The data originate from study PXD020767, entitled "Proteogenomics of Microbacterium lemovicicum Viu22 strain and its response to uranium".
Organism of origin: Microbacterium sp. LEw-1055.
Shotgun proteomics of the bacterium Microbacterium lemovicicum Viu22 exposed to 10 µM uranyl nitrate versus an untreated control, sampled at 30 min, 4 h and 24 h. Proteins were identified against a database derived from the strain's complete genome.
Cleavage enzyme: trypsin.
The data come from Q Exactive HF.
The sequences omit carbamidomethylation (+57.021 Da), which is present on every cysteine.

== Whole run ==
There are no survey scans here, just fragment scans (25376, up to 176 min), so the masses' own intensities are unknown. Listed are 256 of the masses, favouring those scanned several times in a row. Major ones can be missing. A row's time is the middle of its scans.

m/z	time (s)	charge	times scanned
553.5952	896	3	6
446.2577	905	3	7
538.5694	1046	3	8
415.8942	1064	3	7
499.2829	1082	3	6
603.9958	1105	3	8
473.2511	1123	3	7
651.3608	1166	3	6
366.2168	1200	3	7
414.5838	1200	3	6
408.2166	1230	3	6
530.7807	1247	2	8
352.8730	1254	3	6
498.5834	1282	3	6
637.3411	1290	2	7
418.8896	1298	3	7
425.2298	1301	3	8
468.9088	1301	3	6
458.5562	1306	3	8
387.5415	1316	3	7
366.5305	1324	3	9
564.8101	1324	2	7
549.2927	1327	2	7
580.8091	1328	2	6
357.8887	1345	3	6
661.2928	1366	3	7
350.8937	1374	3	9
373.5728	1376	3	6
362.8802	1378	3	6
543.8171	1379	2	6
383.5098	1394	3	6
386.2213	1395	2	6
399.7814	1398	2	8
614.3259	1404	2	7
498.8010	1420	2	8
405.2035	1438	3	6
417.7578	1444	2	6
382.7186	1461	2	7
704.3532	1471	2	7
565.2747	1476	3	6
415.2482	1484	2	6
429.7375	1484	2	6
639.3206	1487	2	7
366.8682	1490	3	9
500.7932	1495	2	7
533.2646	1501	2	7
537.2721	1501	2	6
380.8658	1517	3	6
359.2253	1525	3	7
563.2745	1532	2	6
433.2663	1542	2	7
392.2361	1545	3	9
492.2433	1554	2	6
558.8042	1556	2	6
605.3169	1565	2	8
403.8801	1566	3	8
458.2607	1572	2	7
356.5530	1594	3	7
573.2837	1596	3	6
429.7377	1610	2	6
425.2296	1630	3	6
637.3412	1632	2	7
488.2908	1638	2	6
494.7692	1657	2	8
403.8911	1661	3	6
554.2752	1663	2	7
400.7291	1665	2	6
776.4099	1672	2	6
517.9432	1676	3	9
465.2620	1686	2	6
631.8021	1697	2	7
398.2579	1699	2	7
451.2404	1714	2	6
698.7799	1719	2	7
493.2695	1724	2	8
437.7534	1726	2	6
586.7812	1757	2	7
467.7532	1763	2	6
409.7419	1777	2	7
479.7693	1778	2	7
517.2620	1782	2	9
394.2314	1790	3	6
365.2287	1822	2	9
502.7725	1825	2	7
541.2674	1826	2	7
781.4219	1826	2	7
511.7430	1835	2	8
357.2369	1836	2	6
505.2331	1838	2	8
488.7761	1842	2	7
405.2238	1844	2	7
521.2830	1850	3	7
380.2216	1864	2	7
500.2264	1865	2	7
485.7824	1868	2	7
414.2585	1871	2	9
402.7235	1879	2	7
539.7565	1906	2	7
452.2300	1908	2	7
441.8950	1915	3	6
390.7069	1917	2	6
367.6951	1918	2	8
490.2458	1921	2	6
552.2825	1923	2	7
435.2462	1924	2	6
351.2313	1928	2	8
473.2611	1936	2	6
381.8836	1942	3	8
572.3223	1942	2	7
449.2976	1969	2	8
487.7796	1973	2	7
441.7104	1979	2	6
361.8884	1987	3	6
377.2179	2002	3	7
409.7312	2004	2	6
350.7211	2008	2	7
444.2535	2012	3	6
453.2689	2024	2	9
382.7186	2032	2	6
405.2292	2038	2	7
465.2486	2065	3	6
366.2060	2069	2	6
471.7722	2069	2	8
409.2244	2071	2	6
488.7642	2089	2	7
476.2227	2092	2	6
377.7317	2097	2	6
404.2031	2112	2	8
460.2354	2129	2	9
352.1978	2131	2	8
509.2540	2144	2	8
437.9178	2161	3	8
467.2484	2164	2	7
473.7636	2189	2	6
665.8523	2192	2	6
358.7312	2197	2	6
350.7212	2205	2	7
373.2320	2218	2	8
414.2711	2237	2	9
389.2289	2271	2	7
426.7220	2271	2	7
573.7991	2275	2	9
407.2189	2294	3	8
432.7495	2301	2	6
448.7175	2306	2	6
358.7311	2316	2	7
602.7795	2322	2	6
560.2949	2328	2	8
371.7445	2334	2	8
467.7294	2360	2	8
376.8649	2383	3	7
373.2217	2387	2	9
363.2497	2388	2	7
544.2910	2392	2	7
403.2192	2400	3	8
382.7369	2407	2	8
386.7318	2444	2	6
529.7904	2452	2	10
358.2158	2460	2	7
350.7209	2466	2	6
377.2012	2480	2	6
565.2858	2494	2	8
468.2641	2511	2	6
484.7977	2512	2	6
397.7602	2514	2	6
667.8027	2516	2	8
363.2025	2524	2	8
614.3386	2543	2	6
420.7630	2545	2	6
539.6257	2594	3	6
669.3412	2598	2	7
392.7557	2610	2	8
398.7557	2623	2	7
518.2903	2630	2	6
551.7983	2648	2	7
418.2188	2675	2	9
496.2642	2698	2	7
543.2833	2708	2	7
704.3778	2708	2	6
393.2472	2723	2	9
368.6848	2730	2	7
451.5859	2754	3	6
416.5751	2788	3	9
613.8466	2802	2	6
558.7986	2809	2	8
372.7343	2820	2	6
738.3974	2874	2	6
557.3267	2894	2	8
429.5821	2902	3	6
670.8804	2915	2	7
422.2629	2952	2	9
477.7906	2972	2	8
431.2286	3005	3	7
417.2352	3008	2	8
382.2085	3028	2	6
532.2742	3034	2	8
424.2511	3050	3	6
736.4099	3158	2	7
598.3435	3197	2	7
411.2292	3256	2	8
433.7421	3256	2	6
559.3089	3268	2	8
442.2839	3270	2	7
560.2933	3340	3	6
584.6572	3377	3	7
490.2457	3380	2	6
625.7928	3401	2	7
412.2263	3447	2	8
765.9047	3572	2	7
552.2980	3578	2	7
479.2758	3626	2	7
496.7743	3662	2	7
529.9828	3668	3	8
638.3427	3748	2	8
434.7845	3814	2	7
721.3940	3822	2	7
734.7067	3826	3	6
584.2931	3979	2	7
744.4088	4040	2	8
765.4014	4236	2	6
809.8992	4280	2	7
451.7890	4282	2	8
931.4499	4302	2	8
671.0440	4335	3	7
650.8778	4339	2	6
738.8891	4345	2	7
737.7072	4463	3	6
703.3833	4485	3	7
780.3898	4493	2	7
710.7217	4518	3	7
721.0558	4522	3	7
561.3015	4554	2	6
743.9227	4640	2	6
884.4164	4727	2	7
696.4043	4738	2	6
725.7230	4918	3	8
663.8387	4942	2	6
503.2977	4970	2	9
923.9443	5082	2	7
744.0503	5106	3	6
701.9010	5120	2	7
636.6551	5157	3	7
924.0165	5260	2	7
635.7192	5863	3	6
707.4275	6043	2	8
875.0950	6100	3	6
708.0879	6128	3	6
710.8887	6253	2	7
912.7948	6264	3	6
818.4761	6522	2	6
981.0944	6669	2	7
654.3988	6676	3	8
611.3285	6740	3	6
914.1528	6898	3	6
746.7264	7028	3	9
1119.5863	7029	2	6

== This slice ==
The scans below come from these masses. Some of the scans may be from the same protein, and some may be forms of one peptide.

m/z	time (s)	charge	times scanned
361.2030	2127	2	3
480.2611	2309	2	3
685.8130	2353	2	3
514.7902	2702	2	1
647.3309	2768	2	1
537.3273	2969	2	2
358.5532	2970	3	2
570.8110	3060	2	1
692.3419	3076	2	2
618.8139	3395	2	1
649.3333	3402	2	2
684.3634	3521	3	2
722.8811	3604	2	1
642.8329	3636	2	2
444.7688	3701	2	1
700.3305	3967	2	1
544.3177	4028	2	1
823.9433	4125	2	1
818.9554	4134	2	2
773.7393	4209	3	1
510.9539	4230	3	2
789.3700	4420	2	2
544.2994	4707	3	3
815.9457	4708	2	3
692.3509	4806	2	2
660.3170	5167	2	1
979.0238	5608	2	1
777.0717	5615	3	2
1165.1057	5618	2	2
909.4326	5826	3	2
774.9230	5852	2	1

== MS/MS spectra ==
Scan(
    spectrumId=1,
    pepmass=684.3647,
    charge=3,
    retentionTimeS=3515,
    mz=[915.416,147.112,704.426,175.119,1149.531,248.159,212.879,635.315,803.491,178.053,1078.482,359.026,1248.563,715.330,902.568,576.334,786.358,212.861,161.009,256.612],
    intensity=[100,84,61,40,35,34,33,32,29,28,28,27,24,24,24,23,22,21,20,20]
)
Peak labels: y1 at 147.112, y2 at 248.159, y5 at 576.334, y6 at 704.426, b6 at 715.330, y7 at 803.491, y8 at 902.568, b8 at 915.416, b9 at 1078.482, b10 at 1149.531, b11 at 1248.563
Likeliest peptide: SDIRQDAEYAVVKNTLTK
Est. probability: 0.99

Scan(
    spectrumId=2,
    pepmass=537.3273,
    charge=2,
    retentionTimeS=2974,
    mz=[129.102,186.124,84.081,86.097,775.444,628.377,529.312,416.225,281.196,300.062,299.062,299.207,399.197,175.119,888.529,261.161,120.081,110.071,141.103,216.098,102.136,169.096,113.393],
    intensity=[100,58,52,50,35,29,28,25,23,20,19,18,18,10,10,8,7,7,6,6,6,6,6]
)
Peak labels: Imm-K-NH3 at 84.081, Imm-L/I at 86.097, Imm-F at 120.081, b2-NH3 at 169.096, y1 at 175.119, b2 at 186.124, int(LF) at 261.161, b3-H2O at 281.196, b3 at 299.207, y4-NH3 at 399.197, y4 at 416.225, y5 at 529.312, y6 at 628.377, y7 at 775.444, y8 at 888.529
Likeliest peptide: GKLFVLPSGR
Est. probability: 0.99

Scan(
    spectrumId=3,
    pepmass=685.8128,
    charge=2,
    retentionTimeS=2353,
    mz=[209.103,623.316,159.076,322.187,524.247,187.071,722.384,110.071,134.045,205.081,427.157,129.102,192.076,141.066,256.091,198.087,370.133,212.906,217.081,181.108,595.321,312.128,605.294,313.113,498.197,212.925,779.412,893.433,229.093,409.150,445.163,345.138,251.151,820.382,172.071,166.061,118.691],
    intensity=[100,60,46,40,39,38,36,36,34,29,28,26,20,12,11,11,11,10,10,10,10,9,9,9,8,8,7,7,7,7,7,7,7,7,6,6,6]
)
Peak labels: Imm-H at 110.071, y1 at 134.045, int(GT-H2O) at 141.066, int(GT) at 159.076, int(GGG) at 172.071, a2 at 181.108, y2-H2O at 187.071, y2 at 205.081, b2 at 209.103, int(TD) at 217.081, int(GGGG) at 229.093, int(HL) at 251.151, b3 at 322.187, int(GTDA) at 345.138, b5 at 524.247, a6 at 595.321, b6 at 623.316, b7 at 722.384, b8 at 779.412
Likeliest peptide: AHLSDVVGGGGTDAD
Est. probability: 0.99

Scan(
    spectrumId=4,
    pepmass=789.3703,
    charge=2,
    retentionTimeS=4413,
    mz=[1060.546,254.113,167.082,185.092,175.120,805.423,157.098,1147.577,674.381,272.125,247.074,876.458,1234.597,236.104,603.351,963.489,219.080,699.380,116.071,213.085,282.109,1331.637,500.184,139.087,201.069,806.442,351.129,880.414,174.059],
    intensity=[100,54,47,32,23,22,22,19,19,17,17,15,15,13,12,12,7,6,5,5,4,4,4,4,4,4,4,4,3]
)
Peak labels: int(PS-CO) at 157.098, int(PS-H2O) at 167.082, y1 at 175.120, int(PS) at 185.092, int(DP) at 213.085, a2 at 219.080, b2 at 247.074, int(PSS-H2O) at 254.113, int(PSS) at 272.125, b5-H2O at 500.184, y5 at 603.351, y6 at 674.381, y7 at 805.423, y8 at 876.458, y9 at 963.489, y10 at 1060.546, y11 at 1147.577, y12 at 1234.597
Likeliest peptide: MDPSSPSAMASLVER
Est. probability: 0.99

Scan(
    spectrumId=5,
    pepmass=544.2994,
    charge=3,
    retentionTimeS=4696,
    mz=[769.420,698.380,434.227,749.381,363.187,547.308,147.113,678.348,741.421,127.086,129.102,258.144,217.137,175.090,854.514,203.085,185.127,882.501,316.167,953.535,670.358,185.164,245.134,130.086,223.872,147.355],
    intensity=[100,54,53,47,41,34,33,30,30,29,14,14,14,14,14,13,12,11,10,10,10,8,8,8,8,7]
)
Peak labels: y1-H2O at 129.102, y1-NH3 at 130.086, y1 at 147.113, int(AM-CO) at 175.090, int(AI) at 185.127, a2 at 185.164, int(AM) at 203.085, y2-H2O at 258.144, int(IAM) at 316.167, y3 at 363.187, y4 at 434.227, y5 at 547.308, y6 at 678.348, b6 at 698.380, a7 at 741.421, y7 at 749.381, b7 at 769.420, b8 at 882.501, b9 at 953.535
Likeliest peptide: VLRAEEAIAMIASEK
Est. probability: 0.99

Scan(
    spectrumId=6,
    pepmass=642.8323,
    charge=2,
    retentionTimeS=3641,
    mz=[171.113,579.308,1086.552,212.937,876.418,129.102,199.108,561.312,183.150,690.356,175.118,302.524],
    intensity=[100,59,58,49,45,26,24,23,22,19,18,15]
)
Peak labels: a2 at 171.113, y1 at 175.118, b2 at 199.108, y5 at 561.312, y6 at 690.356, y8 at 876.418, y10 at 1086.552
Likeliest peptide: TPPLADEAPFAR
Est. probability: 0.90

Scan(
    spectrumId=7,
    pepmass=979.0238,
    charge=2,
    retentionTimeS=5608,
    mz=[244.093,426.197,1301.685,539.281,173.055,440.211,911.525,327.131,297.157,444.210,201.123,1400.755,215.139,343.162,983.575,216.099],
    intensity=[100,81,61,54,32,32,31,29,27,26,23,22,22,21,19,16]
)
Peak labels: b2 at 173.055, int(VT) at 201.123, int(TI) at 215.139, a3 at 216.099, b3 at 244.093, int(PAQ) at 297.157, b4 at 343.162, b5-H2O at 426.197, b5 at 444.210, b6-H2O at 539.281, y9 at 911.525, y13 at 1301.685, y14 at 1400.755
Likeliest peptide: DGAVTIVGFDAGPAQVQALK
Est. probability: 0.90

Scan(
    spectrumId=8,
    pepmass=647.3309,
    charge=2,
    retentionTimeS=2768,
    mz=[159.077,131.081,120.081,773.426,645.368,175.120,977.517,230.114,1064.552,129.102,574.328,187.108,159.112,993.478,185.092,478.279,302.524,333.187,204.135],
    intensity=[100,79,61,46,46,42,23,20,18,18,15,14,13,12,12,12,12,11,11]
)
Peak labels: Imm-F at 120.081, a2 at 131.081, b2 at 159.077, y1 at 175.120, b3 at 230.114, y3 at 333.187, y5 at 574.328, y6 at 645.368, y7 at 773.426, y9 at 977.517, y10 at 1064.552
Likeliest peptide: SAASGFQALQSAR
Est. probability: 0.99

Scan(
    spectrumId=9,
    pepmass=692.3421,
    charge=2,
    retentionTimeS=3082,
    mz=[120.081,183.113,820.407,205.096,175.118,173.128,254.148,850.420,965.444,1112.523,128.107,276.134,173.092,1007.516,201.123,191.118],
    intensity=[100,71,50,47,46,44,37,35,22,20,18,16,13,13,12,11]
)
Peak labels: Imm-F at 120.081, int(TA) at 173.092, a2 at 173.128, y1 at 175.118, b2-H2O at 183.113, b2 at 201.123, b3-H2O at 254.148, y8 at 850.420, y9 at 965.444, b10 at 1007.516, y10 at 1112.523
Likeliest peptide: VTAFDGTTTLSDR
Est. probability: 0.99

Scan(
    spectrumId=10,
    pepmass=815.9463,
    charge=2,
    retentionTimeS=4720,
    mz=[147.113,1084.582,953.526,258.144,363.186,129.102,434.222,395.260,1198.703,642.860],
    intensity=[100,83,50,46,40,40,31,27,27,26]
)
The same neutral mass as scan 5, at another charge and at about the same time. Recurring here: that scan's b9, y1, y3 and y4.
Peak labels: y1-H2O at 129.102, y1 at 147.113, y2-H2O at 258.144, y3 at 363.186, y4 at 434.222, b9 at 953.526, b10 at 1084.582
Likeliest peptide: VLRAEEAIAMIASEK
Est. probability: 0.90

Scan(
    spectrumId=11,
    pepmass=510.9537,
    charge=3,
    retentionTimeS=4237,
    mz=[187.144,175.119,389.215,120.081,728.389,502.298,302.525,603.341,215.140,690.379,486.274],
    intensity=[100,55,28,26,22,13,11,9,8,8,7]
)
Peak labels: y1 at 175.119, a2 at 187.144, b2 at 215.140, y3 at 389.215, y4 at 502.298, y5 at 603.341, y6 at 690.379, b6 at 728.389
Likeliest peptide: TIIRDELSTIVDR
Est. probability: 0.99

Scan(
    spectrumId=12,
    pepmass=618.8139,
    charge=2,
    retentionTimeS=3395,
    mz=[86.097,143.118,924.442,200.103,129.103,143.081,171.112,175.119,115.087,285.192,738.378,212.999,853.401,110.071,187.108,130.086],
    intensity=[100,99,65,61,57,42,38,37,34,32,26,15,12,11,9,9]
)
Peak labels: Imm-L/I at 86.097, a2 at 115.087, b2 at 143.081, int(GI-CO) at 143.118, int(GI) at 171.112, y1 at 175.119, b3 at 200.103, y6 at 738.378, y7 at 853.401, y8 at 924.442
Likeliest peptide: AAGIADSFTVER
Est. probability: 0.99

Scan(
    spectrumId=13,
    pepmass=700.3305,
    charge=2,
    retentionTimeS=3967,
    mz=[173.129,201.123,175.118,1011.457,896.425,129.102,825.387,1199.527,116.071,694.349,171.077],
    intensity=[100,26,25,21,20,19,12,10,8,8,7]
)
Peak labels: a2 at 173.129, y1 at 175.118, b2 at 201.123, y5 at 694.349, y6 at 825.387, y7 at 896.425, y8 at 1011.457, y10 at 1199.527
Likeliest peptide: SLSTDAMNEYIR
Est. probability: 0.99

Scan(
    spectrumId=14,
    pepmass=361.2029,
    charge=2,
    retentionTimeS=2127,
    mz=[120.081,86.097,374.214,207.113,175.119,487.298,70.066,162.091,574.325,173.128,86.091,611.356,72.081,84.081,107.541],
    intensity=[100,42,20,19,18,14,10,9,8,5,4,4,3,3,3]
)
Peak labels: Imm-L/I at 86.097, Imm-F at 120.081, y1 at 175.119, a2 at 207.113, y4 at 374.214, y5 at 487.298, y6 at 574.325
Likeliest peptide: FSLGAAR
Est. probability: 0.99

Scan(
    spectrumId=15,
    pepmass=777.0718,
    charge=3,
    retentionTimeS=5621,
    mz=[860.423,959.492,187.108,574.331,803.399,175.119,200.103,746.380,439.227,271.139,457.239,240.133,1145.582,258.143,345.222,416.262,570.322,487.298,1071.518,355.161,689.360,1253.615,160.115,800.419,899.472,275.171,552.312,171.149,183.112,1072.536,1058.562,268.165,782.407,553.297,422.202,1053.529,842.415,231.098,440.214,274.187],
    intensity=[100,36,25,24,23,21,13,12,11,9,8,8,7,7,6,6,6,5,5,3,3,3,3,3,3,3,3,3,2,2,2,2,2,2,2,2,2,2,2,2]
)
Peak labels: y1 at 175.119, b2 at 187.108, int(AQ) at 200.103, int(TE) at 231.098, b3-H2O at 240.133, b3 at 258.143, int(AQA) at 271.139, y2 at 274.187, y3 at 345.222, y4 at 416.262, y10-NH3++ at 422.202, b5-H2O at 439.227, b5-NH3 at 440.214, b5 at 457.239, y5 at 487.298, b6-H2O at 552.312, b6-NH3 at 553.297, b6 at 570.322, y6 at 574.331, y7 at 689.360, y8 at 746.380, b8-H2O at 782.407, b8 at 800.419, y9 at 803.399, y10-H2O at 842.415, y10 at 860.423, b9 at 899.472, y11 at 959.492, b11-H2O at 1053.529, y12 at 1058.562, b11 at 1071.518, y13 at 1145.582
Likeliest peptide: SVAQALTEVDGLSVVGGGDSAAAVR
Est. probability: 0.99

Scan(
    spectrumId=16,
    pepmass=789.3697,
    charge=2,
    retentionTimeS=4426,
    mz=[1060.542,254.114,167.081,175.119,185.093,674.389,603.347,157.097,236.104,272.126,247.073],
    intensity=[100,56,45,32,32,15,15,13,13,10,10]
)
Same precursor as scan 4 and at about the same time. Recurring here: that scan's b2, y1, y5, y6 and y10.
Peak labels: int(PS-CO) at 157.097, int(PS-H2O) at 167.081, y1 at 175.119, int(PS) at 185.093, b2 at 247.073, int(PSS-H2O) at 254.114, int(PSS) at 272.126, y5 at 603.347, y6 at 674.389, y10 at 1060.542
Likeliest peptide: MDPSSPSAMASLVER
Est. probability: 0.90

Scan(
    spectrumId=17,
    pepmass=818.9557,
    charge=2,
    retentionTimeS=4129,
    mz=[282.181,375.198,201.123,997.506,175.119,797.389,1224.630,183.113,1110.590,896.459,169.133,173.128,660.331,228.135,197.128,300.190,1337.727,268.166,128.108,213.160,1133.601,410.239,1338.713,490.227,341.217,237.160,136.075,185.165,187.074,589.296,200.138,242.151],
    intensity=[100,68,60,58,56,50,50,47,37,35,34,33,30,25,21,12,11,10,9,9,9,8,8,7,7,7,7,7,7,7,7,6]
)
Peak labels: a2 at 173.128, y1 at 175.119, b2-H2O at 183.113, int(VL-CO) at 185.165, int(LN-CO) at 200.138, b2 at 201.123, int(VL) at 213.160, int(LN) at 228.135, b3-H2O at 282.181, b3 at 300.190, int(LNL) at 341.217, y3 at 375.198, y4 at 490.227, y5 at 589.296, y6 at 660.331, y7 at 797.389, y8 at 896.459, y9 at 997.506, y10 at 1110.590, y11 at 1224.630, y12 at 1337.727
Likeliest peptide: VTVLNLTVHAVDAER
Est. probability: 0.99

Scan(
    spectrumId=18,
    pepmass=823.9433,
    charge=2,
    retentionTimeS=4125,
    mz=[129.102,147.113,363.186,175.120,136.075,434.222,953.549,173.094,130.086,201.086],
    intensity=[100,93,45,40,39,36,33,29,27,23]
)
Relative to scan 10, this peptide measures about 15.99 Da heavier. The peaks in common include scan 10's y1, y3 and y4.
Peak labels: y1-H2O at 129.102, y1-NH3 at 130.086, y1 at 147.113, int(AE-CO) at 173.094, int(AE) at 201.086, y3 at 363.186, y4 at 434.222, b9 at 953.549
Likeliest peptide: VLRAEEAIAM(ox)IASEK
Est. probability: 0.90

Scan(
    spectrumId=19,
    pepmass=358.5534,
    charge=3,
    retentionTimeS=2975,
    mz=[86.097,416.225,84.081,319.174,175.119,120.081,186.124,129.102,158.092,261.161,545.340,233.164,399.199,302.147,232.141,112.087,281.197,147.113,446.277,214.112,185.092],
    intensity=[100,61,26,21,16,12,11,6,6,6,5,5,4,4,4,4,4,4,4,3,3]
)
Same neutral mass as scan 2, in a different charge state and at about the same time. The peaks in common include that scan's b2, y1 and y4.
Peak labels: Imm-K-NH3 at 84.081, Imm-L/I at 86.097, Imm-R-NH3 at 112.087, Imm-F at 120.081, y1-NH3 at 158.092, y1 at 175.119, int(PS) at 185.092, b2 at 186.124, y2 at 232.141, int(LF-CO) at 233.164, int(LF) at 261.161, b3-H2O at 281.197, y3-NH3 at 302.147, y3 at 319.174, y4-NH3 at 399.199, y4 at 416.225, b4 at 446.277, b5 at 545.340
Likeliest peptide: GKLFVLPSGR
Est. probability: 0.99

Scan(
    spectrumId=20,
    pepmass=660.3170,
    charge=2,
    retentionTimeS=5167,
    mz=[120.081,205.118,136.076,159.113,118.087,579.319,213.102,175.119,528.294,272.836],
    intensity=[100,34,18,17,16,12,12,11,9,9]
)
Peak labels: y1 at 118.087, Imm-F at 120.081, y2 at 205.118
Likeliest peptide: FSLPHAADEFSV
Est. probability: 0.50
Could also be: something else (0.50)

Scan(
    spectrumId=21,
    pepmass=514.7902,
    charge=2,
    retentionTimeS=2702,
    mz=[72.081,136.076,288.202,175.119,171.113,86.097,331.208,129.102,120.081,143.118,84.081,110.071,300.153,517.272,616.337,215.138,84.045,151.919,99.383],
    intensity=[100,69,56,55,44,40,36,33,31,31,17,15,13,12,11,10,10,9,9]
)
Peak labels: Imm-V at 72.081, Imm-E-H2O at 84.045, Imm-L/I at 86.097, a2 at 143.118, b2 at 171.113, y1 at 175.119, b3 at 300.153, y3 at 331.208, y5 at 517.272, y6 at 616.337
Likeliest peptide: VAEIVADVGR
Est. probability: 0.99

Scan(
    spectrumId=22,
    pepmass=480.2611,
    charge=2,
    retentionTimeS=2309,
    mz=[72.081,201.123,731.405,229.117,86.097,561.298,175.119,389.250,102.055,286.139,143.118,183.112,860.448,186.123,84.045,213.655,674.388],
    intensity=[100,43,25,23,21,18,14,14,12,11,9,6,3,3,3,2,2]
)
Peak labels: Imm-V at 72.081, Imm-E-H2O at 84.045, Imm-L/I at 86.097, Imm-E at 102.055, y1 at 175.119, a2 at 201.123, b2 at 229.117, b3 at 286.139, y3 at 389.250, y5 at 561.298, y6 at 674.388, y7 at 731.405, y8 at 860.448
Likeliest peptide: VEGIGDTIR
Est. probability: 0.99

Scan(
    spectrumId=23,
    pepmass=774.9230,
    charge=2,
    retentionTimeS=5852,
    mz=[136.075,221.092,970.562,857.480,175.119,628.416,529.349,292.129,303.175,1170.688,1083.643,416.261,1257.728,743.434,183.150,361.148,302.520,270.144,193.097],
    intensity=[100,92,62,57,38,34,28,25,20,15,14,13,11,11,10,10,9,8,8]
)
Peak labels: Imm-Y at 136.075, y1 at 175.119, a2 at 193.097, b2 at 221.092, b3 at 292.129, y2 at 303.175, b4-H2O at 361.148, y3 at 416.261, y4 at 529.349, y5 at 628.416, y6 at 743.434, y7 at 857.480, y8 at 970.562, y9 at 1083.643, y10 at 1170.688, y11 at 1257.728
Likeliest peptide: YGASSLLNDVLLQR
Est. probability: 0.99

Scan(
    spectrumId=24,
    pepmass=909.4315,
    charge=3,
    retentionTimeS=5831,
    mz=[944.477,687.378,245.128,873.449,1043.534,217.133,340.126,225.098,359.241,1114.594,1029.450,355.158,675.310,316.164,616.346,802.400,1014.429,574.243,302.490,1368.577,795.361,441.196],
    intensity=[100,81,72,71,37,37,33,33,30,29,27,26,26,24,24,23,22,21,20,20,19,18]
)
Peak labels: int(PF-CO) at 217.133, b2 at 225.098, int(PF) at 245.128, int(PFA) at 316.164, b3 at 340.126, y3 at 359.241, b8-H2O++ at 441.196, b5 at 574.243, y6 at 616.346, int(PHPLDD) at 675.310, y7 at 687.378, y8 at 802.400, y9 at 873.449, y10 at 944.477, b9 at 1014.429, y11 at 1043.534, y12 at 1114.594, b13 at 1368.577
Likeliest peptide: SHDPHPLDDPAADPFAVAADAAADIAR
Est. probability: 0.99

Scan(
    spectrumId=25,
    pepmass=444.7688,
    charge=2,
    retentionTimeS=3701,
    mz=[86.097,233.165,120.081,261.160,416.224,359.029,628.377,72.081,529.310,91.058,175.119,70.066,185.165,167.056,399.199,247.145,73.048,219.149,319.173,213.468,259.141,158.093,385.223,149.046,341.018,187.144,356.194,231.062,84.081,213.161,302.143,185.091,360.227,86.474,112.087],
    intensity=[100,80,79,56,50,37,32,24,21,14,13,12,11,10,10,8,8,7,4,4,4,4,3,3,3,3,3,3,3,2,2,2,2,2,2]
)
Against scan 19, the neutral mass is about 185.12 Da lighter. Shared peaks include that scan's y1, y3 and y4. Moved by the same mass: scan 19's b4 to 261.160 (b2 here), b5 to 360.227 (b3 here).
Peak labels: Imm-P at 70.066, Imm-V at 72.081, Imm-L/I at 86.097, Imm-R-NH3 at 112.087, Imm-F at 120.081, y1-NH3 at 158.093, y1 at 175.119, int(PS) at 185.091, int(VL-CO) at 185.165, int(VL) at 213.161, int(FV-CO) at 219.149, a2 at 233.165, int(FV) at 247.145, b2 at 261.160, y3-NH3 at 302.143, y3 at 319.173, b3 at 360.227, y4-NH3 at 399.199, y4 at 416.224, y5 at 529.310, y6 at 628.377
Likeliest peptide: LFVLPSGR
Est. probability: 0.99

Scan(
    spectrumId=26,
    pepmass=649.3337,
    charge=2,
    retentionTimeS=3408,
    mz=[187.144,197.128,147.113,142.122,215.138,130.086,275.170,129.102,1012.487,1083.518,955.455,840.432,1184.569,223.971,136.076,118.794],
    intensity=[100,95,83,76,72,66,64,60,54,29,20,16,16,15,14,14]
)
Peak labels: y1-H2O at 129.102, y1-NH3 at 130.086, Imm-Y at 136.076, y1 at 147.113, a2 at 187.144, b2-H2O at 197.128, b2 at 215.138, y9 at 1083.518, y10 at 1184.569
Likeliest peptide: LTVFFADHGYK
Est. probability: 0.90

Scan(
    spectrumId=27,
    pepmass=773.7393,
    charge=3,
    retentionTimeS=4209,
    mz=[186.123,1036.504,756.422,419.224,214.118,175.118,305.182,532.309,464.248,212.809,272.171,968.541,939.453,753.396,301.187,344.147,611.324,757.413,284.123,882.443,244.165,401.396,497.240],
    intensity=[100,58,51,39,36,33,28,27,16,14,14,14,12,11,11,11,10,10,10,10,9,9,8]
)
Peak labels: a2 at 186.123, b2 at 214.118, y2 at 244.165, int(PGE) at 284.123, y3 at 301.187, b9-H2O++ at 419.224, y4 at 464.248, y5 at 611.324, y7 at 753.396, y8 at 882.443, y9 at 939.453, y10 at 1036.504
Likeliest peptide: NVANASGLKVTEVPGEAAFYGPK
Est. probability: 0.90

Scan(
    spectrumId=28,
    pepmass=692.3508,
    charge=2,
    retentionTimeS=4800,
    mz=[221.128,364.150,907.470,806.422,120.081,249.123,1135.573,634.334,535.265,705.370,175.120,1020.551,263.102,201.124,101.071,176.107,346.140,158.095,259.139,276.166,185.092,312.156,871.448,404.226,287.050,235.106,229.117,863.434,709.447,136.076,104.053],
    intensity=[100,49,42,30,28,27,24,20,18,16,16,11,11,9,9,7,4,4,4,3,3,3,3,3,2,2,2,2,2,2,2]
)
Peak labels: Imm-Q at 101.071, Imm-M at 104.053, Imm-F at 120.081, y1-NH3 at 158.095, y1 at 175.120, int(DL-CO) at 201.124, a2 at 221.128, int(DL) at 229.117, int(FD-CO) at 235.106, b2 at 249.123, y2-NH3 at 259.139, int(FD) at 263.102, y2 at 276.166, b3-H2O at 346.140, b3 at 364.150, y3 at 404.226, y4 at 535.265, y5 at 634.334, y6 at 705.370, y7 at 806.422, y8 at 907.470, y9 at 1020.551, y10 at 1135.573
Likeliest peptide: TFDLTTAVMQTR
Est. probability: 0.99

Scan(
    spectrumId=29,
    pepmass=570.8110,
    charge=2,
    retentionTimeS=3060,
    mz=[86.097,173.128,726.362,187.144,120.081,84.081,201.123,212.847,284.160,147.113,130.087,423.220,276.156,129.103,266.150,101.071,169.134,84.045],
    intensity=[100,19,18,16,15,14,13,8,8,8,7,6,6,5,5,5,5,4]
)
Peak labels: Imm-E-H2O at 84.045, Imm-K-NH3 at 84.081, Imm-L/I at 86.097, Imm-F at 120.081, y1-H2O at 129.103, y1-NH3 at 130.087, y1 at 147.113, a2 at 173.128, b2 at 201.123, y2 at 276.156, b3-H2O at 284.160, y3 at 423.220, y6 at 726.362
Likeliest peptide: LSTLTTTFEK
Est. probability: 0.99

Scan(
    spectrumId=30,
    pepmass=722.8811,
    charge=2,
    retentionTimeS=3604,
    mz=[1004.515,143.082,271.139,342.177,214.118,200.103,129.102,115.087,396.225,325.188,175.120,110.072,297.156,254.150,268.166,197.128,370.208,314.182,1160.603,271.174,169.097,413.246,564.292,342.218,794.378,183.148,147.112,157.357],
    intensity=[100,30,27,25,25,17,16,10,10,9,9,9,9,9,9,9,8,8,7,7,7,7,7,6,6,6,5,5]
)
Peak labels: a2 at 115.087, b2 at 143.082, y1 at 175.120, int(VP) at 197.128, int(AAG) at 200.103, b3 at 214.118, int(GVP) at 254.150, int(AAAG) at 271.139, a5 at 314.182, int(AGVP) at 325.188, b5 at 342.177, y4 at 564.292, y6 at 794.378, y8 at 1004.515, y10 at 1160.603
Likeliest peptide: AAAAGVPLTEFQNR
Est. probability: 0.99

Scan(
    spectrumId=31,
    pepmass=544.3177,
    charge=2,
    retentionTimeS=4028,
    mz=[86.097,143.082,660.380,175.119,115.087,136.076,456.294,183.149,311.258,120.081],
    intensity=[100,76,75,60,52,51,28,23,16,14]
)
Peak labels: Imm-L/I at 86.097, a2 at 115.087, Imm-F at 120.081, b2 at 143.082, y1 at 175.119, y4 at 456.294, y6 at 660.380
Likeliest peptide: AAATLGFPIAR
Est. probability: 0.90

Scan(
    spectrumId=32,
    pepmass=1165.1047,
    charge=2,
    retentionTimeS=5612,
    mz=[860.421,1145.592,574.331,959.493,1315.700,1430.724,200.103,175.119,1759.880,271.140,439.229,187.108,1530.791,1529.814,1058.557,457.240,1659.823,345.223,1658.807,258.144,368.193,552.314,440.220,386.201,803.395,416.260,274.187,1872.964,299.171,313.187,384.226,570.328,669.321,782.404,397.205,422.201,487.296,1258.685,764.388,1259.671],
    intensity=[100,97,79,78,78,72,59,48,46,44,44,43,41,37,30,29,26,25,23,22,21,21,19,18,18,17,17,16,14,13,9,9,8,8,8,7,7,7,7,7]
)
Same neutral mass as scan 15, at another charge and at about the same time. The peaks in common include that scan's y4, y5, y6, y9, y10, y11, y12 and y13.
Peak labels: y1 at 175.119, b2 at 187.108, int(AQ) at 200.103, b3 at 258.144, int(AQA) at 271.140, y2 at 274.187, int(VAQ) at 299.171, int(QAL) at 313.187, y3 at 345.223, b4-H2O at 368.193, int(AQAL) at 384.226, b4 at 386.201, y4 at 416.260, b5-H2O at 439.229, b5-NH3 at 440.220, b5 at 457.240, y5 at 487.296, b6-H2O at 552.314, b6 at 570.328, y6 at 574.331, b8-H2O at 782.404, y9 at 803.395, y10 at 860.421, y11 at 959.493, y12 at 1058.557, y13 at 1145.592, y14 at 1258.685, y15 at 1315.700, y16 at 1430.724, y17 at 1529.814, y18 at 1658.807, y18 M+1 at 1659.823, y19 at 1759.880, y20 at 1872.964
Likeliest peptide: SVAQALTEVDGLSVVGGGDSAAAVR
Est. probability: 0.99

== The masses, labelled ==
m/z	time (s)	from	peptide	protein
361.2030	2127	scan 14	FSLGAAR	-
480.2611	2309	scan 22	VEGIGDTIR	-
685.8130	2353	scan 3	AHLSDVVGGGGTDAD	-
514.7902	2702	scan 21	VAEIVADVGR	-
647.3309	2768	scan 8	SAASGFQALQSAR	-
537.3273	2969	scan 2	GKLFVLPSGR	non-specific protein-tyrosine kinase (A0A147F0T8)
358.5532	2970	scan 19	GKLFVLPSGR	non-specific protein-tyrosine kinase (A0A147F0T8)
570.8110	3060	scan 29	LSTLTTTFEK	-
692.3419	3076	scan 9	VTAFDGTTTLSDR	-
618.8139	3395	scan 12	AAGIADSFTVER	-
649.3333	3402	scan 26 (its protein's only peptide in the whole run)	LTVFFADHGYK	recQ (rests on one peptide)
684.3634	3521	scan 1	SDIRQDAEYAVVKNTLTK	-
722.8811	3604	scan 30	AAAAGVPLTEFQNR	-
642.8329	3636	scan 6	TPPLADEAPFAR	-
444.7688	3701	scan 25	LFVLPSGR	non-specific protein-tyrosine kinase (A0A147F0T8)
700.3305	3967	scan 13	SLSTDAMNEYIR	-
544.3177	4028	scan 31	AAATLGFPIAR	-
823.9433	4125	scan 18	VLRAEEAIAM(ox)IASEK	-
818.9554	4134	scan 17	VTVLNLTVHAVDAER	-
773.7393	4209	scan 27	NVANASGLKVTEVPGEAAFYGPK	-
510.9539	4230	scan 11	TIIRDELSTIVDR	-
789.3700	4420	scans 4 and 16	MDPSSPSAMASLVER	-
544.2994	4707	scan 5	VLRAEEAIAMIASEK	-
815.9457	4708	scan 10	VLRAEEAIAMIASEK	-
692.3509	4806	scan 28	TFDLTTAVMQTR	-
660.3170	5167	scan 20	FSLPHAADEFSV (uncertain)	-
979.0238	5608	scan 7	DGAVTIVGFDAGPAQVQALK	-
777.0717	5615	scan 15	SVAQALTEVDGLSVVGGGDSAAAVR	-
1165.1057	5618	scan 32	SVAQALTEVDGLSVVGGGDSAAAVR	-
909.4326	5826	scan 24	SHDPHPLDDPAADPFAVAADAAADIAR	-
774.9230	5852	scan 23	YGASSLLNDVLLQR	-

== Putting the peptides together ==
- Scans 2, 19 and 25: 2 peptides of non-specific protein-tyrosine kinase (NS220_03830, A0A147F0T8, Microbacterium testaceum). These scans cover residues 339-348 of its 475 residues.